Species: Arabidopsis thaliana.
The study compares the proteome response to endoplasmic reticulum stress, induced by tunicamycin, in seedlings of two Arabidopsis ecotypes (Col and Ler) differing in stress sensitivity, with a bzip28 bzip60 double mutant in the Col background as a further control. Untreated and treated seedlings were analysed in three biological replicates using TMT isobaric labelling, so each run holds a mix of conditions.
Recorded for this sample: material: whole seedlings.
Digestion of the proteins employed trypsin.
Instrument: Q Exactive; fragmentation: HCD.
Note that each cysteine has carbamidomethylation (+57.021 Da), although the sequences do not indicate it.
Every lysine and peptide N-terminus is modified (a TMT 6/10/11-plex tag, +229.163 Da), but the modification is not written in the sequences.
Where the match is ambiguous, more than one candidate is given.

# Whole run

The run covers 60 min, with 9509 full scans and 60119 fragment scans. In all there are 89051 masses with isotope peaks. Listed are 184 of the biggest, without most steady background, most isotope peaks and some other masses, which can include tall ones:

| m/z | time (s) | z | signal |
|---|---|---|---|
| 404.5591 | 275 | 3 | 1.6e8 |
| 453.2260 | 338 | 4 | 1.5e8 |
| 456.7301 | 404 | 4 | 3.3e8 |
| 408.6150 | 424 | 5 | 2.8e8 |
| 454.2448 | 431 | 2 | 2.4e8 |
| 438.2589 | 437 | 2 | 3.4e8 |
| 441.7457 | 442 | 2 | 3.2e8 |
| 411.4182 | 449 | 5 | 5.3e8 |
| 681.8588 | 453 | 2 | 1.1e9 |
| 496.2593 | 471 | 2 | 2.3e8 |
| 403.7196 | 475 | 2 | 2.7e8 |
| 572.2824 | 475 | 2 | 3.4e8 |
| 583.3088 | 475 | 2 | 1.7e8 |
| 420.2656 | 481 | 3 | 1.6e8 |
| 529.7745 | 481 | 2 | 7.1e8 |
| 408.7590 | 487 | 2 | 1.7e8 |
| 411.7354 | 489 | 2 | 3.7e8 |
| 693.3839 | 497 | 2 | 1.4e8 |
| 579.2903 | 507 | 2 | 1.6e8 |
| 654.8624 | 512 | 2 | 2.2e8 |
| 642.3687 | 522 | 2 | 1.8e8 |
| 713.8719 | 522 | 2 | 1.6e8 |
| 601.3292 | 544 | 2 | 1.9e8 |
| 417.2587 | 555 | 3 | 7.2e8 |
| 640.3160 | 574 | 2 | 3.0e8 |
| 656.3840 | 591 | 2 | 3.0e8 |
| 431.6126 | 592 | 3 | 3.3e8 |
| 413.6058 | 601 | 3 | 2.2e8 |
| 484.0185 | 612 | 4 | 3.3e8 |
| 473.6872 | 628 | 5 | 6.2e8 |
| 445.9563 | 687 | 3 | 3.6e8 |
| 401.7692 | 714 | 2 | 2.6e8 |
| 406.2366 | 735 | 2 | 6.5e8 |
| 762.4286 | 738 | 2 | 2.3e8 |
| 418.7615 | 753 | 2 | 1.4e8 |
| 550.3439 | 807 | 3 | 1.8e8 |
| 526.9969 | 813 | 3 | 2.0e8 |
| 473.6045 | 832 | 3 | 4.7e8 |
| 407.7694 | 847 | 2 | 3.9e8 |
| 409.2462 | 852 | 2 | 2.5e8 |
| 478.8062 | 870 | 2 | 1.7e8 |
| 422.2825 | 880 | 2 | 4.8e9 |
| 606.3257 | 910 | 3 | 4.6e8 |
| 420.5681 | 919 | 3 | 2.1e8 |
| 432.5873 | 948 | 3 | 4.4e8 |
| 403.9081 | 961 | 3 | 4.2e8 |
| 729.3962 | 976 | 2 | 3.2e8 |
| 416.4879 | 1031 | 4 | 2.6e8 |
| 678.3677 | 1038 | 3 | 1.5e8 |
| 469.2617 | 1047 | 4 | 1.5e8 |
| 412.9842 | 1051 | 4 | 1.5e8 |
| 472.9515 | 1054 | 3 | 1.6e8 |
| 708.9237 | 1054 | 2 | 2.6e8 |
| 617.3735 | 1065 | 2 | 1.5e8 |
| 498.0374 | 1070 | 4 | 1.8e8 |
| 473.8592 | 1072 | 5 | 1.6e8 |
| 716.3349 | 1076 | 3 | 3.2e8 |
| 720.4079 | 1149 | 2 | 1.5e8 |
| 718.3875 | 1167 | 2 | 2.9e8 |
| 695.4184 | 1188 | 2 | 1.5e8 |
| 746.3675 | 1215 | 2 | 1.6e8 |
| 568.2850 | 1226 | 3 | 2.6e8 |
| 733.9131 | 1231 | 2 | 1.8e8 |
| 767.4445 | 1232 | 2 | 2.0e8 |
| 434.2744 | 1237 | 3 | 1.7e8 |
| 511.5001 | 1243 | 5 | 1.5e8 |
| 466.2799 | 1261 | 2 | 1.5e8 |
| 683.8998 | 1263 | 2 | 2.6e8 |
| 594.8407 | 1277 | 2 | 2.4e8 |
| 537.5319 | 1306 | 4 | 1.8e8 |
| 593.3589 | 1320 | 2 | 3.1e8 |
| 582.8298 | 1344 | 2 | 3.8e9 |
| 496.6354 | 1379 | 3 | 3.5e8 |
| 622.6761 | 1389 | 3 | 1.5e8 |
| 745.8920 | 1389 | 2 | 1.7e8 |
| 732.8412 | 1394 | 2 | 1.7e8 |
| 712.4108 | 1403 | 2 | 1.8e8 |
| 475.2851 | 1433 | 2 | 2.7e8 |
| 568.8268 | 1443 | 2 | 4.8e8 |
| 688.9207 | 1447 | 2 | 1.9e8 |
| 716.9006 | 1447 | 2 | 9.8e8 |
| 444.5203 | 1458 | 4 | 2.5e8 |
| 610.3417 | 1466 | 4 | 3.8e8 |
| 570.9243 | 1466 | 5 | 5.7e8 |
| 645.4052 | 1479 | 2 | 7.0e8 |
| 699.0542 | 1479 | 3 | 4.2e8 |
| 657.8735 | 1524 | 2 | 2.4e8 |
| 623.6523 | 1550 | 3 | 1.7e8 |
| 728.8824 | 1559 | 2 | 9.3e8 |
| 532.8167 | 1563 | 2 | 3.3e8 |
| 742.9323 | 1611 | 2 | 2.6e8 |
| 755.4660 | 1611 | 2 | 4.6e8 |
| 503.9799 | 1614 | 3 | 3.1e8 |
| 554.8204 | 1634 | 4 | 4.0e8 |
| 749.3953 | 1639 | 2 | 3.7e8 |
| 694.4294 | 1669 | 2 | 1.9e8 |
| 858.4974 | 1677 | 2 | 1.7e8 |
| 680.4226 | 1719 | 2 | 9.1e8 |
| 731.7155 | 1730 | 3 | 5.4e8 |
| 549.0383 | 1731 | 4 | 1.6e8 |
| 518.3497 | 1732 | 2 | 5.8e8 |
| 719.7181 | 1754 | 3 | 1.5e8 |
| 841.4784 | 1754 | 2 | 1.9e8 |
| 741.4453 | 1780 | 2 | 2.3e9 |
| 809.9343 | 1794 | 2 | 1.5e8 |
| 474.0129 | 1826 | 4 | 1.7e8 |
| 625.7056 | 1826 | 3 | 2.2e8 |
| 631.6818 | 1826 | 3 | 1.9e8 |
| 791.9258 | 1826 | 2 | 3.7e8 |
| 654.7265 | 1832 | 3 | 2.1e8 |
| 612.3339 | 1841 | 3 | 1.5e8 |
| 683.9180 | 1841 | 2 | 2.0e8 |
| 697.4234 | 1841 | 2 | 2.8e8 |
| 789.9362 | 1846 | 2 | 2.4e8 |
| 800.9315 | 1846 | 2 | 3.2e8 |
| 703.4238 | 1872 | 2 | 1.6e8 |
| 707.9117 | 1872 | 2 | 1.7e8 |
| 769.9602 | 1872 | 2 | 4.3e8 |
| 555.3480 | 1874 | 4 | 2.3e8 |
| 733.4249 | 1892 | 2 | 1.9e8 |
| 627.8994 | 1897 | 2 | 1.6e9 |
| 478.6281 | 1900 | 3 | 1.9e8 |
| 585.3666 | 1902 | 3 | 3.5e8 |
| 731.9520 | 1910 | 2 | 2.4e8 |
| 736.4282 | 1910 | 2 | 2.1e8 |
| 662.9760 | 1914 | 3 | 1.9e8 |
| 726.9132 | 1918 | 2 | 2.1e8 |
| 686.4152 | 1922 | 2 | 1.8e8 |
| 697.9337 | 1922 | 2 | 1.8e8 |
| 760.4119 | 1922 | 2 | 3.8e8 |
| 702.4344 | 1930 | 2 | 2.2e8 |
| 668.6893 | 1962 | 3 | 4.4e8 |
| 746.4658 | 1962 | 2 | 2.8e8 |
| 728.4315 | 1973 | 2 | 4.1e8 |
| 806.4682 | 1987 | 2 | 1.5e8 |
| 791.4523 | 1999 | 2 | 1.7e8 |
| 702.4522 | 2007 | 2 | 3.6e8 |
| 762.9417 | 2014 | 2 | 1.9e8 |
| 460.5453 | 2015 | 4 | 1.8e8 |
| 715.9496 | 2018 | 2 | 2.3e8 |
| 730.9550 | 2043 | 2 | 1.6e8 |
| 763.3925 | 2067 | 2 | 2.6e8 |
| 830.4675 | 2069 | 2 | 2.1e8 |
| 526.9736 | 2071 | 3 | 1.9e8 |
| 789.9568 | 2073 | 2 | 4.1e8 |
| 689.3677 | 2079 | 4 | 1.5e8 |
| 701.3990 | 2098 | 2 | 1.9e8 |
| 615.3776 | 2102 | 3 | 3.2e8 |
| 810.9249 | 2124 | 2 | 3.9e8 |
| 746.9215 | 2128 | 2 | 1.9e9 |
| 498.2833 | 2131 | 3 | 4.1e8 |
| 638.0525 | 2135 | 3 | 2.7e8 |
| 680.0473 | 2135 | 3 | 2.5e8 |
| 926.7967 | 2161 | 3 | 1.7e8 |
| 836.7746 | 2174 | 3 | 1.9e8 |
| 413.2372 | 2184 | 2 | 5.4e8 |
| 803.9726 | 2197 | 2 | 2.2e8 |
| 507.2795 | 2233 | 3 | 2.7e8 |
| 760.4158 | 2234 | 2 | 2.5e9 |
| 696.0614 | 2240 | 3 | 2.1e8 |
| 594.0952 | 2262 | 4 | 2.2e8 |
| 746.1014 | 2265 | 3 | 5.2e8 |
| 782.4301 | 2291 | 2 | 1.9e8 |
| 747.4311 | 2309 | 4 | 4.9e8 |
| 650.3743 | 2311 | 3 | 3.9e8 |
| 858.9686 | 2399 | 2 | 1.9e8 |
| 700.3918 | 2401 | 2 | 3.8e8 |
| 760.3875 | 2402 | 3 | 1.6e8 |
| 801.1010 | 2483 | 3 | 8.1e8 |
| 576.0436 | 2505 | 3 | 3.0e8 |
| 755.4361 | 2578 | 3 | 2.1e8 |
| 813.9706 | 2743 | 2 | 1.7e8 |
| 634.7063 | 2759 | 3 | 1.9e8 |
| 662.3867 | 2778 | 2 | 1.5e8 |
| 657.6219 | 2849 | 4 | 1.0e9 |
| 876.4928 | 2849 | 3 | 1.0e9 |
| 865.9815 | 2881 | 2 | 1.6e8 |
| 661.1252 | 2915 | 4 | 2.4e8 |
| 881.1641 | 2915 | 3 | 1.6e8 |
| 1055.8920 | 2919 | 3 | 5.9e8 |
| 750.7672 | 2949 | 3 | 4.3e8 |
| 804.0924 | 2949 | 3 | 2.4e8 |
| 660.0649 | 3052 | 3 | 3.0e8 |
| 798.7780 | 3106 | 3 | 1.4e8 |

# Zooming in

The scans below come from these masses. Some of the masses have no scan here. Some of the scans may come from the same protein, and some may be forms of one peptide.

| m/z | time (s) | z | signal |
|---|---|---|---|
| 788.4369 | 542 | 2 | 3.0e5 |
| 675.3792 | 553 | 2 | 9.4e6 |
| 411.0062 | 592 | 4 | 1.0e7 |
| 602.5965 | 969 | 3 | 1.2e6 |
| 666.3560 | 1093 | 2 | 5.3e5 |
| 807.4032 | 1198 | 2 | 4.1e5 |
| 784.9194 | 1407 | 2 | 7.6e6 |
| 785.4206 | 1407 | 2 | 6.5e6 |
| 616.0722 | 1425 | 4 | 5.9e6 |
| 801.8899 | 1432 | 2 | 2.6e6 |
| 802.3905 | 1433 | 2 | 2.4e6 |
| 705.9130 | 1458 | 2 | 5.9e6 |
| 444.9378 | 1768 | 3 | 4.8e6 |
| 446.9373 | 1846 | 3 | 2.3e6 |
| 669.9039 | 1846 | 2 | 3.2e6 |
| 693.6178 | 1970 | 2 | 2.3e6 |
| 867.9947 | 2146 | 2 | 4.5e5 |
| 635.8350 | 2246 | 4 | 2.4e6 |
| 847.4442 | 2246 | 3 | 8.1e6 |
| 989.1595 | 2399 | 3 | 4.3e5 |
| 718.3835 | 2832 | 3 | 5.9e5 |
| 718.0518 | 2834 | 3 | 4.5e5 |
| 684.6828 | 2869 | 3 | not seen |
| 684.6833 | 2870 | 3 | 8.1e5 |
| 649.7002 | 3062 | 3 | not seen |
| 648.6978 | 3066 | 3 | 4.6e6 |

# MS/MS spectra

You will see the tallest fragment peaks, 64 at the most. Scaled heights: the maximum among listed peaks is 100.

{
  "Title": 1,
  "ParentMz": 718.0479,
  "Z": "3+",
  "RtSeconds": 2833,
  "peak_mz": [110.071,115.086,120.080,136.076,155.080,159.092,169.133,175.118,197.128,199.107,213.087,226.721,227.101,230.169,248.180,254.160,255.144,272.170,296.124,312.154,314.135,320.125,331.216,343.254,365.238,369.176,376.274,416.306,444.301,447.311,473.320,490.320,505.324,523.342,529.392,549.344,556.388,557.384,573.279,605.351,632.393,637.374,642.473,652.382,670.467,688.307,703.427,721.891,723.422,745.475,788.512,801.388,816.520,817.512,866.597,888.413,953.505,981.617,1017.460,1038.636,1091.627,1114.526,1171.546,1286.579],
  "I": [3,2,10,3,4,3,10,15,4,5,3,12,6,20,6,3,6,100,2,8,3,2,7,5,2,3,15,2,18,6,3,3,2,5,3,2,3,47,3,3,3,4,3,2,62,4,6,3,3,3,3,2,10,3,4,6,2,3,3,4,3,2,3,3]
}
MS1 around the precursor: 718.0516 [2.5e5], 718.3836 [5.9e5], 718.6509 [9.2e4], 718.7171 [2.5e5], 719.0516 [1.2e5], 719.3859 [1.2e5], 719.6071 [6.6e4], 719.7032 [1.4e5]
Ion assignments: 175.118 is y1, 272.170 is y2, 573.279 is y4, 688.307 is y5, 801.388 is y6, 888.413 is y7, 1017.460 is y8, 1114.526 is y9, 1171.546 is y10, 1286.579 is y11, 331.216 is b1, 444.301 is b2, 557.384 is b3, 670.467 is b4, 866.597 is b6, 981.617 is b7, 1038.636 is b8, 254.160 is y2-H2O, 255.144 is y2-NH3, 416.306 is a2, 529.392 is a3, 642.473 is a4, 155.080 is internal GP, 169.133 is internal PV-CO, 197.128 is internal PV, 199.107 is internal PE-CO, 213.087 is internal DP, 227.101 is internal PE, 296.124 is internal PES-H2O, 312.154 is internal PVD, 314.135 is internal PES, 369.176 is internal PVDG, 159.092 is imm W, 230.169 is cleaved tag
Rank 1: TILLPVDGPESLDWDPR [99%]
Protein: SSL1 (AXX17_At2g38500, A0A178VWC4)

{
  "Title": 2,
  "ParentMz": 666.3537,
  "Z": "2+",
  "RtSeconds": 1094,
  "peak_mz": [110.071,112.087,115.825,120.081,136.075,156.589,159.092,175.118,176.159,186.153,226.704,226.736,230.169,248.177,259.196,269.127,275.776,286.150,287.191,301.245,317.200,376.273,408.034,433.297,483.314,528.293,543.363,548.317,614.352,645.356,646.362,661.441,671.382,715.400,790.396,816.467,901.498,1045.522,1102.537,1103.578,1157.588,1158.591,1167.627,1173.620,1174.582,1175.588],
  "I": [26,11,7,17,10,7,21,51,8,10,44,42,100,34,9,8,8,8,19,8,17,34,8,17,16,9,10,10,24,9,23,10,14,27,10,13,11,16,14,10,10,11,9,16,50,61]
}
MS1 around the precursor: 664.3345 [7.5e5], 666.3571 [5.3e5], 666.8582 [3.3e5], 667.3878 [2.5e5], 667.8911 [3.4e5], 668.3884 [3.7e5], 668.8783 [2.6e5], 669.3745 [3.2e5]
Ion assignments: 175.118 is y1, 1045.522 is y8, 287.191 is b1, 483.314 is b3, 614.352 is b4, 715.400 is b5, 1157.588 is b8, 286.150 is y2-NH3, 259.196 is a1, 112.087 is imm R-NH3, 159.092 is imm W, 230.169 is cleaved tag, 1158.591 is b8+i
Rank 1: GPVMTWQQR [99%]
Protein: non-specific serine/threonine protein kinase (At1g48210, A0A384KW53)

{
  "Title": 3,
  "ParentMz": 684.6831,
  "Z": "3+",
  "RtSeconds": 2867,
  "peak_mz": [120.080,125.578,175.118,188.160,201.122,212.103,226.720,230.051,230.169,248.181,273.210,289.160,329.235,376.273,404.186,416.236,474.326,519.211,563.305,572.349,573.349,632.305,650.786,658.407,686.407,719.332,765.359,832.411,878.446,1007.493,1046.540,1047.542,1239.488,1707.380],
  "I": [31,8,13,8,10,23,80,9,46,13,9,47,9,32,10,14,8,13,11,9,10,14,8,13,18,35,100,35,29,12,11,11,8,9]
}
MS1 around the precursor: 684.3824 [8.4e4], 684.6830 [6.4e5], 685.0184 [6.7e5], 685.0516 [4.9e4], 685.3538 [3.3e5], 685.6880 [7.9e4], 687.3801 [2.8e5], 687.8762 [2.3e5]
Ion assignments: 175.118 is y1, 289.160 is y2, 404.186 is y3, 519.211 is y4, 632.305 is y5, 719.332 is y6, 832.411 is y7, 1046.540 is y9, 416.236 is b2, 563.305 is b3, 765.359 is b5, 878.446 is b6, 201.122 is internal IS, 120.080 is imm F, 230.169 is cleaved tag, 1047.542 is y9+i
Rank 1: DAFSDLQTLISLDDNR [99%]
Protein: Uncharacterized protein (C24_LOCUS10670, A0A5S9X6U9)

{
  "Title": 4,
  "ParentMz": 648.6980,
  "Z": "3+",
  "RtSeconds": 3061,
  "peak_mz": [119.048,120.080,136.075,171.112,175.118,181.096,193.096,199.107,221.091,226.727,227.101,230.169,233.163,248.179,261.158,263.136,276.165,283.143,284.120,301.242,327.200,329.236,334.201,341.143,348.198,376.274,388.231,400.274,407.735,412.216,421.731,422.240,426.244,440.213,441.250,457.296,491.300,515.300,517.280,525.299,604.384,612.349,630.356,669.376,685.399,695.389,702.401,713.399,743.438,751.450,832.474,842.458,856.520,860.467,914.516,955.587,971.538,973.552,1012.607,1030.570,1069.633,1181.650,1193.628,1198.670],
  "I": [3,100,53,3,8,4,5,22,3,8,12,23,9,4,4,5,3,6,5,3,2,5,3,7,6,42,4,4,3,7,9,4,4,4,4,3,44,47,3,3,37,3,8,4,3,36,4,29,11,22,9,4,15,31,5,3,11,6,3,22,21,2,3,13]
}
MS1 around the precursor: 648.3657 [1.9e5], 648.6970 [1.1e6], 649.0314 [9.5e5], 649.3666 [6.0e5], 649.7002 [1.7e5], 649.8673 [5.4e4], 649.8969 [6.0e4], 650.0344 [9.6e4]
Ion assignments: 376.274 is y1, 491.300 is y2, 604.384 is y3, 751.450 is y4, 914.516 is y5, 971.538 is y6, 329.236 is b1, 400.274 is b2, 515.300 is b3, 612.349 is b4, 713.399 is b5, 860.467 is b6, 973.552 is b7, 1030.570 is b8, 1193.628 is b9, 695.389 is b5-H2O, 842.458 is b6-H2O, 301.242 is a1, 685.399 is a5, 832.474 is a6, 171.112 is internal LG, 181.096 is internal PT-H2O, 193.096 is internal GY-CO, 199.107 is internal PT, 221.091 is internal GY, 233.163 is internal FL-CO, 261.158 is internal FL, 284.120 is internal ADP, 120.080 is imm F, 136.075 is imm Y, 230.169 is cleaved tag
Rank 1: VADPTFLGYFIDK [99%]
Protein: UDP-N-acetylglucosamine diphosphorylase 1 (GLCNAC1PUT1, Q940S3) (or a close relative)

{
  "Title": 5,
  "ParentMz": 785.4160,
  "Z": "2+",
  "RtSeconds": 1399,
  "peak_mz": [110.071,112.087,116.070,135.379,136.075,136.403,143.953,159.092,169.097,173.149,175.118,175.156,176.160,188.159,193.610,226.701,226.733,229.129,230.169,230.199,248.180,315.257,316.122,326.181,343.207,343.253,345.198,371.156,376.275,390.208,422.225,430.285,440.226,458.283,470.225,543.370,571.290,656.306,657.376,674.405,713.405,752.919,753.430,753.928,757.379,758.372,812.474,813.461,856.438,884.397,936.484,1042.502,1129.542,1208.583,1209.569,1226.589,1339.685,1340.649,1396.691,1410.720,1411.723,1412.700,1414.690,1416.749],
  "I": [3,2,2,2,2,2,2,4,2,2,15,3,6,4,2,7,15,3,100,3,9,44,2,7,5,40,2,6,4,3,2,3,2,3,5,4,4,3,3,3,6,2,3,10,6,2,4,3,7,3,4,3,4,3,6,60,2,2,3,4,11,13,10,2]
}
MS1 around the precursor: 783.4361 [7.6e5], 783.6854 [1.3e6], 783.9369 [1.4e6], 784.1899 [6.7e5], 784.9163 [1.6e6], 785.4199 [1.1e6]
Ion assignments: 175.118 is y1, 343.207 is y3, 571.290 is y6, 757.379 is y7, 856.438 is y8, 1042.502 is y10, 1129.542 is y11, 343.253 is b1, 713.405 is b5, 812.474 is b6, 229.129 is y2-NH3, 326.181 is y3-NH3, 440.226 is y4-NH3, 315.257 is a1, 169.097 is internal PA, 371.156 is internal PSGE, 470.225 is internal PSGEV, 656.306 is internal PSGEVW, 112.087 is imm R-NH3, 159.092 is imm W, 230.169 is cleaved tag, 758.372 is y7+i
Rank 1: IPSGEVWGGNPAR with an M+1 precursor [90%]
Protein: Gamma carbonic anhydrase 1, mitochondrial (GAMMACA1, Q9FWR5)

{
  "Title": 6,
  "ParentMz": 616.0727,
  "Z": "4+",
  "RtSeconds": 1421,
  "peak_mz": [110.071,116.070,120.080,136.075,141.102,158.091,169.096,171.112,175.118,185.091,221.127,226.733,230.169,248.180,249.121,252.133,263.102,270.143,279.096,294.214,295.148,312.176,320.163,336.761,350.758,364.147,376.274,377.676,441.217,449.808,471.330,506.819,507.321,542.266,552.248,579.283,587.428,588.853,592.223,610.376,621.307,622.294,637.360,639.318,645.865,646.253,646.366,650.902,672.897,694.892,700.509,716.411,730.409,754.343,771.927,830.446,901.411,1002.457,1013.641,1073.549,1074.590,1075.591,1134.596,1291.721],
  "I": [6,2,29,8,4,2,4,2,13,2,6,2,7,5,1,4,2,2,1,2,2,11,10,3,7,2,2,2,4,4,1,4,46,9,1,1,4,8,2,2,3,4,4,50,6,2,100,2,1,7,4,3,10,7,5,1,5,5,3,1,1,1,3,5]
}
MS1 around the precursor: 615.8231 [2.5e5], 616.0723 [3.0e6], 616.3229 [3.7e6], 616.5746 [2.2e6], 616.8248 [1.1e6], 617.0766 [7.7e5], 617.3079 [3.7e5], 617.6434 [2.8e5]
Ion assignments: 175.118 is y1, 312.176 is y2, 441.217 is y3, 542.266 is y4, 639.318 is y5, 320.163 is y5^2, 754.343 is y6, 377.676 is y6^2, 901.411 is y7, 1002.457 is y8, 587.428 is b1, 294.214 is b1^2, 700.509 is b2, 350.758 is b2^2, 449.808 is b4^2, 1013.641 is b5, 507.321 is b5^2, 588.853 is b6^2, 1291.721 is b7, 646.366 is b7^2, 694.892 is b8^2, 730.409 is b9^2, 158.091 is y1-NH3, 295.148 is y2-NH3, 621.307 is y5-H2O, 622.294 is y5-NH3, 637.360 is b7-H2O^2, 771.927 is b10-H2O^2, 141.102 is internal PA-CO, 169.096 is internal PA, 221.127 is internal TF-CO, 249.121 is internal TF, 252.133 is internal PAT-H2O, 263.102 is internal FD, 270.143 is internal PAT, 279.096 is internal DY, 364.147 is internal TFD, 592.223 is internal PTDYD, 110.071 is imm H, 120.080 is imm F, 136.075 is imm Y, 230.169 is cleaved tag
Rank 1: KLPTDYDPATFDPTEHR [99%]
Protein: hypothetical protein (AT9943_LOCUS5114, A0A7G2E5D7)

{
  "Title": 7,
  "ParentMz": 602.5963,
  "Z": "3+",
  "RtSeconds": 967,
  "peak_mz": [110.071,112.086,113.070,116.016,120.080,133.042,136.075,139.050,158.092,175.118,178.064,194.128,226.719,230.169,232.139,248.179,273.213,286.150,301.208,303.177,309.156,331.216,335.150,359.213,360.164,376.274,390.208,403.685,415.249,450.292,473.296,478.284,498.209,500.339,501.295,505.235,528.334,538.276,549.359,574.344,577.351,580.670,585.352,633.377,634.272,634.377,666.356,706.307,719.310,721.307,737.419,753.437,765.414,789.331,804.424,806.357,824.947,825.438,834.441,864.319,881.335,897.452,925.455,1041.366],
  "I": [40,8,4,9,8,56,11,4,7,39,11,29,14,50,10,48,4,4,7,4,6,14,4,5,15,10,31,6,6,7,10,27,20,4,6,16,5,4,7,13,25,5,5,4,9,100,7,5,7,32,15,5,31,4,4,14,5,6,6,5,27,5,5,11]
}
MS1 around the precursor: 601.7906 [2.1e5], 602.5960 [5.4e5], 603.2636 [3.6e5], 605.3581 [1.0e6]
Ion assignments: 175.118 is y1, 303.177 is y2, 390.208 is y3, 505.235 is y4, 634.272 is y5, 721.307 is y6, 881.335 is y7, 1041.366 is y8, 331.216 is b1, 478.284 is b2, 577.351 is b3, 634.377 is b4, 765.414 is b5, 925.455 is b6, 158.092 is y1-NH3, 286.150 is y2-NH3, 864.319 is y7-NH3, 450.292 is a2, 549.359 is a3, 737.419 is a5, 897.452 is a6, 112.086 is imm R-NH3, 120.080 is imm F, 133.042 is imm C(cam), 230.169 is cleaved tag
Rank 1: TFVGMCCSEDSQR [99%]
Protein: Uncharacterized protein (C24_LOCUS10670, A0A5S9X6U9)

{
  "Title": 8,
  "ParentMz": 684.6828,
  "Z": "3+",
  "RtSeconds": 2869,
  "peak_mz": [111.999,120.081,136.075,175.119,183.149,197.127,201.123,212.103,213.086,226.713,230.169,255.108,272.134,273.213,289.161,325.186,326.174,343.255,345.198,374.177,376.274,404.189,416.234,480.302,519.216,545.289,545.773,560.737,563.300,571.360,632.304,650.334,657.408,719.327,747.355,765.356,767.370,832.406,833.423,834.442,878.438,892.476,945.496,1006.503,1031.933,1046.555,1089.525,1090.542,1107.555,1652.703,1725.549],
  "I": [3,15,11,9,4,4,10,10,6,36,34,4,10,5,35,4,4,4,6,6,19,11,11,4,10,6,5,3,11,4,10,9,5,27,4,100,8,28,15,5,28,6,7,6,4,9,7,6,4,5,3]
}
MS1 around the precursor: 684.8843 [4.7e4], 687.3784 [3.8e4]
The same precursor as scan 3 and at about the same time. Recurring here: that scan's y1, y2, y3, y4, y5, y6, y7 and y9.
Ion assignments: 175.119 is y1, 289.161 is y2, 404.189 is y3, 519.216 is y4, 632.304 is y5, 719.327 is y6, 832.406 is y7, 945.496 is y8, 1046.555 is y9, 345.198 is b1, 416.234 is b2, 563.300 is b3, 650.334 is b4, 765.356 is b5, 878.438 is b6, 1006.503 is b7, 1107.555 is b8, 272.134 is y2-NH3, 545.289 is b3-H2O, 747.355 is b5-H2O, 1089.525 is b8-H2O, 1090.542 is b8-NH3, 201.123 is internal IS, 120.081 is imm F, 230.169 is cleaved tag, 833.423 is y7+i
Rank 1: DAFSDLQTLISLDDNR [99%]
Protein: Uncharacterized protein (C24_LOCUS10670, A0A5S9X6U9)

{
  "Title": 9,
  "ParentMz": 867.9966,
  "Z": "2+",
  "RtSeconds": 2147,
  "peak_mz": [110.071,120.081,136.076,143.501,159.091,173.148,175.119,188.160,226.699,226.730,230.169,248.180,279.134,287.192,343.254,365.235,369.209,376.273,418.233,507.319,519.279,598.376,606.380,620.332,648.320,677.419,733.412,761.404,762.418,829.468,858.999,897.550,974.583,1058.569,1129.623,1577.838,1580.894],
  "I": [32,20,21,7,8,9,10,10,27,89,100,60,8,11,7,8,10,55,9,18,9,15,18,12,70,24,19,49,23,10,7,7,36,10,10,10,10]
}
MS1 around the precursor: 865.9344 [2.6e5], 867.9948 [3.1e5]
Ion assignments: 376.273 is y1, 507.319 is y2, 606.380 is y3, 677.419 is y4, 974.583 is y7, 287.192 is b1, 418.233 is b2, 519.279 is b3, 648.320 is b4, 761.404 is b5, 1058.569 is b8, 1129.623 is b9, 620.332 is a4, 733.412 is a5, 858.999 is parent-H2O^2, 369.209 is internal PTVA, 230.169 is cleaved tag, 762.418 is b5+i
Rank 1: GMTELPTVAVMK [99%]
Protein: hypothetical protein (AT9943_LOCUS5114, A0A7G2E5D7)

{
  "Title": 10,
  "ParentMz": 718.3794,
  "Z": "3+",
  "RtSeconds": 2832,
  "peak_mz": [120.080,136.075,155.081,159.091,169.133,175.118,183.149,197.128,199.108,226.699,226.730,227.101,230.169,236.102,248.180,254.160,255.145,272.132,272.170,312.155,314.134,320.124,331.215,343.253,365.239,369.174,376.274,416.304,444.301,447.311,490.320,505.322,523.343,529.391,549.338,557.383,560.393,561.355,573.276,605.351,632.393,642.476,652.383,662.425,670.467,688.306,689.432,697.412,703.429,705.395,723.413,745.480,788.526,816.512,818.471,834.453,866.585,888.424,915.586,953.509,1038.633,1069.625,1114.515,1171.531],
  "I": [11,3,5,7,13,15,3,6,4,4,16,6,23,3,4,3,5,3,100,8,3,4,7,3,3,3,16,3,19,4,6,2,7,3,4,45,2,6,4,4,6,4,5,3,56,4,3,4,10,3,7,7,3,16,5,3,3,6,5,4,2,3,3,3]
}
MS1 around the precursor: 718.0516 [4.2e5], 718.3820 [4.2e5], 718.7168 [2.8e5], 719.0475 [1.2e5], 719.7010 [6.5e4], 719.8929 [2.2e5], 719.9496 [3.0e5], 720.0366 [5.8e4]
Ion assignments: 175.118 is y1, 272.170 is y2, 573.276 is y4, 688.306 is y5, 888.424 is y7, 1114.515 is y9, 1171.531 is y10, 331.215 is b1, 444.301 is b2, 557.383 is b3, 670.467 is b4, 866.585 is b6, 1038.633 is b8, 254.160 is y2-H2O, 255.145 is y2-NH3, 416.304 is a2, 529.391 is a3, 642.476 is a4, 155.081 is internal GP, 169.133 is internal PV-CO, 197.128 is internal PV, 199.108 is internal PE-CO, 227.101 is internal PE, 312.155 is internal PVD, 314.134 is internal PES, 369.174 is internal PVDG, 159.091 is imm W, 230.169 is cleaved tag
Rank 1: TILLPVDGPESLDWDPR with an M+1 precursor [90%]
Protein: SSL1 (AXX17_At2g38500, A0A178VWC4)

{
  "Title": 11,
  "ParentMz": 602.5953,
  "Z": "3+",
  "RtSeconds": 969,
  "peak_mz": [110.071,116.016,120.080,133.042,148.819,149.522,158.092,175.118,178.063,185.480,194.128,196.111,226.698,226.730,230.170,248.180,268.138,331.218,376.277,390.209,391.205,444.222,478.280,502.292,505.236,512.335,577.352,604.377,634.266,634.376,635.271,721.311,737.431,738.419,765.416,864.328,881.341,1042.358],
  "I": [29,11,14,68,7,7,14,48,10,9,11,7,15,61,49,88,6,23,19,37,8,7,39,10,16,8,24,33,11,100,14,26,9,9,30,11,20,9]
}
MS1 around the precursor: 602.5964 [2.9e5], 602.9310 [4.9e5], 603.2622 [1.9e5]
The same precursor as scan 7 and at about the same time. The peaks in common include that scan's b3, b4, b5, y1, y3, y4, y6 and y7.
Ion assignments: 175.118 is y1, 390.209 is y3, 505.236 is y4, 721.311 is y6, 881.341 is y7, 331.218 is b1, 577.352 is b3, 634.376 is b4, 765.416 is b5, 158.092 is y1-NH3, 737.431 is a5, 120.080 is imm F, 133.042 is imm C(cam), 230.170 is cleaved tag, 391.205 is y3+i
Rank 1: TFVGMCCSEDSQR [99%]
Protein: Uncharacterized protein (C24_LOCUS10670, A0A5S9X6U9)

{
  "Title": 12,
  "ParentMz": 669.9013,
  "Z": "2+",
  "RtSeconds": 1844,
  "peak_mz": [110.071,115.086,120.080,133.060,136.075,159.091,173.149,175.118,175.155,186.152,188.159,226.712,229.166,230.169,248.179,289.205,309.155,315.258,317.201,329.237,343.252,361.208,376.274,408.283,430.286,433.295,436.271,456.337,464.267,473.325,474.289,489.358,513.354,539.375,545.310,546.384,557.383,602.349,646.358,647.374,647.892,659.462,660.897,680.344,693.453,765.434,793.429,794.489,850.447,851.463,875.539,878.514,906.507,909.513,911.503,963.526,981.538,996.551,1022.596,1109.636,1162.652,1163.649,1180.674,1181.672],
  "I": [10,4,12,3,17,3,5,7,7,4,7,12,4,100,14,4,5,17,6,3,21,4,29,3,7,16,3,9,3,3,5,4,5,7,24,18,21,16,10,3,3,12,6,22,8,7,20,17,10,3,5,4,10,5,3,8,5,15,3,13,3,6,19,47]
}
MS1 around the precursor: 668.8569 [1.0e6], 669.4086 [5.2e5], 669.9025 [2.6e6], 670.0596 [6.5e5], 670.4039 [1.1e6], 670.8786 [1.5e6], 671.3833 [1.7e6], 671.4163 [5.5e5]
Ion assignments: 376.274 is y1, 489.358 is y2, 546.384 is y3, 659.462 is y4, 875.539 is y6, 1022.596 is y7, 317.201 is b1, 464.267 is b2, 680.344 is b4, 793.429 is b5, 850.447 is b6, 963.526 is b7, 289.205 is a1, 436.271 is a2, 765.434 is a5, 660.897 is parent-H2O^2, 120.080 is imm F, 230.169 is cleaved tag, 851.463 is b6+i
Rank 1: SFTDLGLK [99%]
Protein: hypothetical protein (AT9943_LOCUS5114, A0A7G2E5D7)

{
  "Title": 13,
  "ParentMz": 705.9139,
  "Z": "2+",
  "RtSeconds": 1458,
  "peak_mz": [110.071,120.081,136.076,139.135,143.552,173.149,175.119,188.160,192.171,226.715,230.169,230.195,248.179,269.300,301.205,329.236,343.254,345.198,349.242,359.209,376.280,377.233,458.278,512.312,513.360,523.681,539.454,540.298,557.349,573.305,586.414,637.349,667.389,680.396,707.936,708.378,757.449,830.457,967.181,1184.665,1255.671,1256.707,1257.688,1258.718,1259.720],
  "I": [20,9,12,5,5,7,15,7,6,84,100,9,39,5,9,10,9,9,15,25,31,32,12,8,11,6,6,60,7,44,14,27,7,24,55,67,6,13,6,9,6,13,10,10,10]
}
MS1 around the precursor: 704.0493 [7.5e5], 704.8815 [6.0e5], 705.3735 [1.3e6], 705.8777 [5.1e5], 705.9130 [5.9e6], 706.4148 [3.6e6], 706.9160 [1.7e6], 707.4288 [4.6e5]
Ion assignments: nothing assigned
Rank 1: not identified

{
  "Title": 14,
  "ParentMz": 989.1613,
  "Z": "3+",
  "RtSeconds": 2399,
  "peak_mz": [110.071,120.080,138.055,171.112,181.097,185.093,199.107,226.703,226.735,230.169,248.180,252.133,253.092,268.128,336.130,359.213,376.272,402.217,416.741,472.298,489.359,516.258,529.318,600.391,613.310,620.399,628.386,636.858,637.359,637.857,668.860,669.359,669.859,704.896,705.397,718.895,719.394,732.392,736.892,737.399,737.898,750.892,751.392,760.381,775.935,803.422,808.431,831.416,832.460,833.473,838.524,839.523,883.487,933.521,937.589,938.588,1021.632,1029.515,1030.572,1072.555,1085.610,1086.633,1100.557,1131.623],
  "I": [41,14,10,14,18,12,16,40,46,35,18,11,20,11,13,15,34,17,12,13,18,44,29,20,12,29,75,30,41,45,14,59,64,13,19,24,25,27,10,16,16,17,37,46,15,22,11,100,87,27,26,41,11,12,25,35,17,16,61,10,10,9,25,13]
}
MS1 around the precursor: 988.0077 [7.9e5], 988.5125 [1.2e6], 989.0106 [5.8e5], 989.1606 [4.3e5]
Ion assignments: 376.272 is y1, 489.359 is y2, 620.399 is y3, 416.741 is y5^2, 933.521 is y6, 1030.572 is y7, 1131.623 is y8, 402.217 is b2, 516.258 is b3, 613.310 is b4, 760.381 is b5, 831.416 is b6, 1029.515 is b8, 1100.557 is b9, 359.213 is y4-H2O^2, 732.392 is a5, 803.422 is a6, 1072.555 is a9, 120.080 is imm F, 230.169 is cleaved tag
Rank 1: GDNPFAPTAPSTEN(+0.98)GFTPTPDMLK with an M+1 precursor [70%]; alternatively GDNPFAPTAPSTENGFTPTPDMLK with an M+2 precursor [20%]
Protein: Outer envelope protein 61 (OEP61, B7ZWR6)

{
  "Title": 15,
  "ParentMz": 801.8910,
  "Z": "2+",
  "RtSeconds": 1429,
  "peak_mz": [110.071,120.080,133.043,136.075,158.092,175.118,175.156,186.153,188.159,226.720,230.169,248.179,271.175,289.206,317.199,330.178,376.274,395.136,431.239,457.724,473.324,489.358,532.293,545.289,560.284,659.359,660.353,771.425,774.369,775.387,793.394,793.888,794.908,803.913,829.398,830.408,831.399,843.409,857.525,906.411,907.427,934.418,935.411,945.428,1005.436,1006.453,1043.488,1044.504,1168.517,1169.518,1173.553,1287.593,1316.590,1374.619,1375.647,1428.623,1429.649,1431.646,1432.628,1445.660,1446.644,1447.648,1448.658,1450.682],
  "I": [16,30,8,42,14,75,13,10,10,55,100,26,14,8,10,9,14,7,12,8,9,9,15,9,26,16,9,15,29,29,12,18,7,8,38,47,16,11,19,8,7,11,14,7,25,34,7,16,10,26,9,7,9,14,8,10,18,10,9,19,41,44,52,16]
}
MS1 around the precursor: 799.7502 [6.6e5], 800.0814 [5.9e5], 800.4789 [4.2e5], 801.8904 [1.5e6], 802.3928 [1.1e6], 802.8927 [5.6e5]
Ion assignments: 175.118 is y1, 829.398 is y6, 1043.488 is y8, 317.199 is b1, 431.239 is b2, 560.284 is b3, 659.359 is b4, 774.369 is b5, 934.418 is b6, 1005.436 is b7, 1168.517 is b8, 1428.623 is b10, 158.092 is y1-NH3, 271.175 is y2-NH3, 289.206 is a1, 532.293 is a3, 906.411 is a6, 793.394 is parent-NH3^2, 395.136 is internal CAY, 120.080 is imm F, 133.043 is imm C(cam), 136.075 is imm Y, 230.169 is cleaved tag, 660.353 is b4+i, 793.888 is parent-NH3^2+i, 907.427 is a6+i
Rank 1: SNEVDCAYFLR [99%]
Protein: Zinc finger CCCH domain-containing protein 33 (ZFN1, Q8GXX7)

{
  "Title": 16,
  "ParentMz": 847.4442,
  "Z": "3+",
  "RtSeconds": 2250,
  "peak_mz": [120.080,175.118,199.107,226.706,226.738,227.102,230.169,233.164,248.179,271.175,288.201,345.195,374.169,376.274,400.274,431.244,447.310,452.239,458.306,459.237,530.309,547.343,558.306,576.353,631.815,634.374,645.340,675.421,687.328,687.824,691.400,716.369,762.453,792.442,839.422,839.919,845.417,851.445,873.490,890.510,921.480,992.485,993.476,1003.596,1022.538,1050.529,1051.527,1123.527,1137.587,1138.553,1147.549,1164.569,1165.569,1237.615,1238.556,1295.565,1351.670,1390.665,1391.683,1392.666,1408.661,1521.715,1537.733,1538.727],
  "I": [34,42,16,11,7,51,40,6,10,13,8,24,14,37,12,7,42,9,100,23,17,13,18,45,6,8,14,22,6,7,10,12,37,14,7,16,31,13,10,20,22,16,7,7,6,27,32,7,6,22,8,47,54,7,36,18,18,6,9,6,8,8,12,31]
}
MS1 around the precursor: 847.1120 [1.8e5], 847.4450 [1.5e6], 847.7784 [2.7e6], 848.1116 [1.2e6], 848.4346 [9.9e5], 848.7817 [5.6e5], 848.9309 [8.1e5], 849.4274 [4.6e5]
Ion assignments: 376.274 is y1, 447.310 is y2, 576.353 is y3, 675.421 is y4, 762.453 is y5, 890.510 is y6, 1003.596 is y7, 400.274 is b2, 547.343 is b3, 634.374 is b4, 691.400 is b5, 792.442 is b6, 921.480 is b7, 1050.529 is b8, 1164.569 is b9, 1390.665 is b11, 1537.733 is b12, 873.490 is y6-NH3, 1147.549 is b9-NH3, 1022.538 is a8, 374.169 is internal PEF, 120.080 is imm F, 230.169 is cleaved tag, 1051.527 is b8+i, 1165.569 is b9+i, 1391.683 is b11+i, 1392.666 is b11+2i
Rank 1: GIFSGTEENPEFIQSVEAK [99%]
Protein: Rhodanese-like domain-containing protein 14, chloroplastic (At4g27700, Q94A65)

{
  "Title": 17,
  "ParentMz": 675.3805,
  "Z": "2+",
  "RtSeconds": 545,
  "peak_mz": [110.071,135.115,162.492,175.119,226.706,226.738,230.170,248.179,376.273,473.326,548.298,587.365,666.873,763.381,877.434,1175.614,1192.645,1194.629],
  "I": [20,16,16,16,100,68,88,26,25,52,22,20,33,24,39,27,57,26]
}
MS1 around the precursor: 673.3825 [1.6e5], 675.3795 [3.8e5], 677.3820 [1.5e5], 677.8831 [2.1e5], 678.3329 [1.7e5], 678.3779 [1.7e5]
Ion assignments: 376.273 is y1, 473.326 is y2, 587.365 is y3, 548.298 is b3, 763.381 is b5, 877.434 is b6, 666.873 is parent-NH3^2, 230.170 is cleaved tag
Rank 1: GNFQSNPK [90%]
Protein: Uncharacterized protein (C24_LOCUS10670, A0A5S9X6U9)

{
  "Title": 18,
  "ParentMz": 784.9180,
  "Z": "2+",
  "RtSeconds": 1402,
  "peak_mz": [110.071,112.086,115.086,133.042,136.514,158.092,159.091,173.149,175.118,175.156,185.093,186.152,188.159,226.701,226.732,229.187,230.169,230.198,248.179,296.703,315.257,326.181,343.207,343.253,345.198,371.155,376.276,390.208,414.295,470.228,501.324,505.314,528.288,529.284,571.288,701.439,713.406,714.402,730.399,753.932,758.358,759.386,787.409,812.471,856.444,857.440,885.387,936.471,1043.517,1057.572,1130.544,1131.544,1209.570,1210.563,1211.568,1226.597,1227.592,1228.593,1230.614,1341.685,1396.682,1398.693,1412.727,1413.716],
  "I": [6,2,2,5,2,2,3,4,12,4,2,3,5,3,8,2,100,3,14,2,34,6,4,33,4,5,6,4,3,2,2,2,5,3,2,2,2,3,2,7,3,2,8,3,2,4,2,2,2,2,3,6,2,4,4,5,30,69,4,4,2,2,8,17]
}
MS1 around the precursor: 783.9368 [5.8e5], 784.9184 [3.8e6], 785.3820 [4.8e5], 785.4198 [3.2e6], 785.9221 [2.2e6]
Ion assignments: 175.118 is y1, 343.207 is y3, 571.288 is y6, 856.444 is y8, 343.253 is b1, 713.406 is b5, 812.471 is b6, 1226.597 is b10, 158.092 is y1-NH3, 326.181 is y3-NH3, 1209.570 is b10-NH3, 315.257 is a1, 371.155 is internal PSGE, 470.228 is internal PSGEV, 112.086 is imm R-NH3, 159.091 is imm W, 230.169 is cleaved tag
Rank 1: IPSGEVWGGNPAR [99%]
Protein: Gamma carbonic anhydrase 1, mitochondrial (GAMMACA1, Q9FWR5)

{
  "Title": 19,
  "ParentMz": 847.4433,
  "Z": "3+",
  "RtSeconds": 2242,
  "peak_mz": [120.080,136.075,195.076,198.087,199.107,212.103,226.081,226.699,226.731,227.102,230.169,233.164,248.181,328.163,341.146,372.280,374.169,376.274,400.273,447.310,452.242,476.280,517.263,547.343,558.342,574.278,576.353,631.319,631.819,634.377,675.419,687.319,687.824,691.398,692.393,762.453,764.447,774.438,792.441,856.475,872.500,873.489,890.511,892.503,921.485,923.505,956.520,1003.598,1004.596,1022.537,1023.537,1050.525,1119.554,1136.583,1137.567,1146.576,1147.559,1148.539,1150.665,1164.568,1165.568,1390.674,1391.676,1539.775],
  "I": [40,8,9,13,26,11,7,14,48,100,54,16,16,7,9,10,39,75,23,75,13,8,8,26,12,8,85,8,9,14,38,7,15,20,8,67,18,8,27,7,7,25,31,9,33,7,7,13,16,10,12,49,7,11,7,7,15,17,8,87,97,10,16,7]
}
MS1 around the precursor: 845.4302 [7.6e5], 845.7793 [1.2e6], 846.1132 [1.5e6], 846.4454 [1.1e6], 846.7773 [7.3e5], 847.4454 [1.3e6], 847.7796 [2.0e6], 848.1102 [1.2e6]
Same precursor as scan 16 and at about the same time. Recurring here: that scan's b11, y1, y2, y3, y4, y5, y6 and y7.
Ion assignments: 376.274 is y1, 447.310 is y2, 576.353 is y3, 675.419 is y4, 762.453 is y5, 890.511 is y6, 1003.598 is y7, 1150.665 is y8, 400.273 is b2, 547.343 is b3, 634.377 is b4, 691.398 is b5, 792.441 is b6, 921.485 is b7, 1050.525 is b8, 1164.568 is b9, 1390.674 is b11, 558.342 is y3-H2O, 872.500 is y6-H2O, 873.489 is y6-NH3, 774.438 is b6-H2O, 372.280 is a2, 764.447 is a6, 1022.537 is a8, 1136.583 is a9, 199.107 is internal PE-CO, 212.103 is internal NP, 227.102 is internal PE, 341.146 is internal ENP, 374.169 is internal PEF, 120.080 is imm F, 230.169 is cleaved tag, 692.393 is b5+i, 1004.596 is y7+i, 1023.537 is a8+i, 1165.568 is b9+i, 1391.676 is b11+i
Rank 1: GIFSGTEENPEFIQSVEAK [99%]
Protein: Rhodanese-like domain-containing protein 14, chloroplastic (At4g27700, Q94A65)

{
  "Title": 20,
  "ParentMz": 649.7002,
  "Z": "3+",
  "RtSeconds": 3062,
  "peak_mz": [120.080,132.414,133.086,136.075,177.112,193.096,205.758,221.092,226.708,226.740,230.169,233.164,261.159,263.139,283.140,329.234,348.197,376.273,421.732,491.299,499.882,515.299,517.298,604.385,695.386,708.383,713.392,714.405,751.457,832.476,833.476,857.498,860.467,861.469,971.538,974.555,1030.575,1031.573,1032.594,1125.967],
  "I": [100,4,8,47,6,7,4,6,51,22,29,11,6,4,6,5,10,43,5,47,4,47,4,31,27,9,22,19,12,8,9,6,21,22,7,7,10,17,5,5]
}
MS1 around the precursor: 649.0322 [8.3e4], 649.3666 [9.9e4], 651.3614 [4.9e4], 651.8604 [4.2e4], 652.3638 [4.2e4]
Ion assignments: 376.273 is y1, 491.299 is y2, 604.385 is y3, 751.457 is y4, 971.538 is y6, 329.234 is b1, 515.299 is b3, 713.392 is b5, 860.467 is b6, 1030.575 is b8, 695.386 is b5-H2O, 832.476 is a6, 193.096 is internal GY-CO, 221.092 is internal GY, 233.164 is internal FL-CO, 261.159 is internal FL, 120.080 is imm F, 136.075 is imm Y, 230.169 is cleaved tag, 714.405 is b5+i, 833.476 is a6+i, 861.469 is b6+i, 1031.573 is b8+i
Rank 1: VADPTFLGYFIDK with an M+3 precursor [99%]
Protein: UDP-N-acetylglucosamine diphosphorylase 1 (GLCNAC1PUT1, Q940S3) (or a close relative)

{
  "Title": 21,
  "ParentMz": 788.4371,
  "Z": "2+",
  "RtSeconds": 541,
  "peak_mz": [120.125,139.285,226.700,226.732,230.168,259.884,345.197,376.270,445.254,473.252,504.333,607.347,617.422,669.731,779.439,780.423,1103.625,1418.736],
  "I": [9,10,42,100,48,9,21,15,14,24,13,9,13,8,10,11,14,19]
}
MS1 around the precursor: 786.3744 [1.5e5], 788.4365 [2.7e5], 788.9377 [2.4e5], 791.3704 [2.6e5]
Ion assignments: 376.270 is y1, 504.333 is y2, 617.422 is y3, 1103.625 is y8, 345.197 is b1, 473.252 is b2, 607.347 is y9-H2O^2, 445.254 is a2, 779.439 is parent-H2O^2, 230.168 is cleaved tag
Rank 1: DQPSSNTIQK [98%]
Protein: hypothetical protein (AT9943_LOCUS5207, A0A7G2E850)

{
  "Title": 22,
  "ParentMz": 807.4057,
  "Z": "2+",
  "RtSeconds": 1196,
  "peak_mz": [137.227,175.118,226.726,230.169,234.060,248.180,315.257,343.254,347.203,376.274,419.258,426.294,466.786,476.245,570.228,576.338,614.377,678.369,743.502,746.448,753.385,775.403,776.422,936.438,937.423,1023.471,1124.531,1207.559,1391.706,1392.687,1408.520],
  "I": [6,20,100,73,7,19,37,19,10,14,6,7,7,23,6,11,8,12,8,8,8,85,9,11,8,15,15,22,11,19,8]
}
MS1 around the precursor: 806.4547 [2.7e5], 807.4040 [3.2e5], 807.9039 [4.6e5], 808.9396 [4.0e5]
Ion assignments: 175.118 is y1, 347.203 is y3, 476.245 is y4, 936.438 is y8, 1023.471 is y9, 343.254 is b1, 678.369 is b4, 1207.559 is y11-CH4SO, 426.294 is b2-CH4SO, 614.377 is b4-CH4SO, 315.257 is a1, 775.403 is parent-CH4SO^2, 230.169 is cleaved tag
Rank 1: IM(+15.99)TSPFTDEATR [99%]
Protein: UDP-N-acetylglucosamine diphosphorylase 1 (GLCNAC1PUT1, Q940S3)

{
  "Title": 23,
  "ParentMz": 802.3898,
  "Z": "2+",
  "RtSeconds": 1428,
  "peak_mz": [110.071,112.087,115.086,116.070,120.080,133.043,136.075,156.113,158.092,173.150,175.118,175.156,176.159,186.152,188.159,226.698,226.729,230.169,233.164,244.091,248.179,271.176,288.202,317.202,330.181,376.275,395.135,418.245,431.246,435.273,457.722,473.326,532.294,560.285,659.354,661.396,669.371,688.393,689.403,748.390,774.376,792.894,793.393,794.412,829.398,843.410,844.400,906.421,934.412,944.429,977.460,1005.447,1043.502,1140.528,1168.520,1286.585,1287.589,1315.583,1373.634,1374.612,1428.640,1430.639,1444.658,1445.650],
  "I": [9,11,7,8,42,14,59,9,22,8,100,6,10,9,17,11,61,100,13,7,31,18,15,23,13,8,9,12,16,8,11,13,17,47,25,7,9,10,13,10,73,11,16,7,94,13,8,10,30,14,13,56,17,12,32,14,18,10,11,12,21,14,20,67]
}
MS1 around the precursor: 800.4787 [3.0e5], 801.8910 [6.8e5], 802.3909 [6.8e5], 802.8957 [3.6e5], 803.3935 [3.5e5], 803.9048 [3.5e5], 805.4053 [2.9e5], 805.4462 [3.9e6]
Ion assignments: 175.118 is y1, 288.202 is y2, 435.273 is y3, 669.371 is y5, 829.398 is y6, 944.429 is y7, 1043.502 is y8, 1286.585 is y10, 317.202 is b1, 431.246 is b2, 560.285 is b3, 659.354 is b4, 774.376 is b5, 934.412 is b6, 1005.447 is b7, 1168.520 is b8, 1315.583 is b9, 1428.640 is b10, 158.092 is y1-NH3, 271.176 is y2-NH3, 418.245 is y3-NH3, 532.294 is a3, 906.421 is a6, 977.460 is a7, 1140.528 is a8, 1287.589 is a9, 792.894 is parent-H2O^2, 793.393 is parent-NH3^2, 244.091 is internal NE, 395.135 is internal CAY, 112.087 is imm R-NH3, 120.080 is imm F, 133.043 is imm C(cam), 136.075 is imm Y, 230.169 is cleaved tag
Rank 1: SNEVDCAYFLR with an M+1 precursor [99%]
Protein: Zinc finger CCCH domain-containing protein 33 (ZFN1, Q8GXX7)

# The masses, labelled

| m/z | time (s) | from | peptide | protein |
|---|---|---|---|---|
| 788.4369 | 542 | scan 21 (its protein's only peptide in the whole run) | DQPSSNTIQK | hypothetical protein (A0A7G2E850) (rests on one peptide) |
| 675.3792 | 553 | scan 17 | GNFQSNPK | Uncharacterized protein (A0A5S9X6U9) |
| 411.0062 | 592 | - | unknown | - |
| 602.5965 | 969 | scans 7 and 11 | TFVGMCCSEDSQR | Uncharacterized protein (A0A5S9X6U9) |
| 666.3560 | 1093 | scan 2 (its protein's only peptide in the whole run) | GPVMTWQQR | non-specific serine/threonine protein kinase (A0A384KW53) (rests on one peptide) |
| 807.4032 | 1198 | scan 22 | IM(+15.99)TSPFTDEATR | GLCNAC1PUT1 |
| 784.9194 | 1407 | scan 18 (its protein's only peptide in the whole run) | IPSGEVWGGNPAR | GAMMACA1 (rests on one peptide) |
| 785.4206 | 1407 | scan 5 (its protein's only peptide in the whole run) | IPSGEVWGGNPAR with an M+1 precursor | GAMMACA1 (rests on one peptide) |
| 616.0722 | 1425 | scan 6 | KLPTDYDPATFDPTEHR | hypothetical protein (A0A7G2E5D7) |
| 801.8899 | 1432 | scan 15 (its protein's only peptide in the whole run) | SNEVDCAYFLR | ZFN1 (rests on one peptide) |
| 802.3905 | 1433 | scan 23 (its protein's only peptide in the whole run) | SNEVDCAYFLR with an M+1 precursor | ZFN1 (rests on one peptide) |
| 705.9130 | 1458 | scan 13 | unknown | - |
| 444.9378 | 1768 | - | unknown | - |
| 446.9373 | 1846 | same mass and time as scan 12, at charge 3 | SFTDLGLK | hypothetical protein (A0A7G2E5D7) |
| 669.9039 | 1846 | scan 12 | SFTDLGLK | hypothetical protein (A0A7G2E5D7) |
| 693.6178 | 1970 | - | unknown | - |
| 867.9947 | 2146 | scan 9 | GMTELPTVAVMK | hypothetical protein (A0A7G2E5D7) |
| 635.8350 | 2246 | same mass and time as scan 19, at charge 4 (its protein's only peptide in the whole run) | GIFSGTEENPEFIQSVEAK | At4g27700 (rests on one peptide) |
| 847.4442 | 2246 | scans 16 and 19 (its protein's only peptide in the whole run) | GIFSGTEENPEFIQSVEAK | At4g27700 (rests on one peptide) |
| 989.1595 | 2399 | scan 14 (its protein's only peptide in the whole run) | GDNPFAPTAPSTEN(+0.98)GFTPTPDMLK with an M+1 precursor (uncertain) | OEP61 (rests on one peptide) |
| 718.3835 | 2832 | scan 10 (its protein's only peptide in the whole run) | TILLPVDGPESLDWDPR with an M+1 precursor | SSL1 (A0A178VWC4) (rests on one peptide) |
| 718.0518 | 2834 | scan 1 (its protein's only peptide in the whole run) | TILLPVDGPESLDWDPR | SSL1 (A0A178VWC4) (rests on one peptide) |
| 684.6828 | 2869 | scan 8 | DAFSDLQTLISLDDNR | Uncharacterized protein (A0A5S9X6U9) |
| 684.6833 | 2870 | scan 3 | DAFSDLQTLISLDDNR | Uncharacterized protein (A0A5S9X6U9) |
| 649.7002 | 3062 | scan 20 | VADPTFLGYFIDK with an M+3 precursor | GLCNAC1PUT1 (or a close relative) |
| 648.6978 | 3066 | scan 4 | VADPTFLGYFIDK | GLCNAC1PUT1 (or a close relative) |

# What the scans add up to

- Scans 3, 7, 8, 11 and 17: 3 peptides of Uncharacterized protein (C24_LOCUS10670, A0A5S9X6U9). These scans cover residues 102-117, 157-164 and 414-426 of its 437 residues.
- Scans 4, 20 and 22: 2 peptides of UDP-N-acetylglucosamine diphosphorylase 1 (GLCNAC1PUT1, Q940S3). These scans cover residues 194-205 and 289-301 of its 505 residues. 1 of the peptides could also come from a close relative.
- Scans 6, 9 and 12: 3 peptides of hypothetical protein (AT9943_LOCUS5114, A0A7G2E5D7). These scans cover residues 397-413, 447-458 and 511-518 of its 557 residues.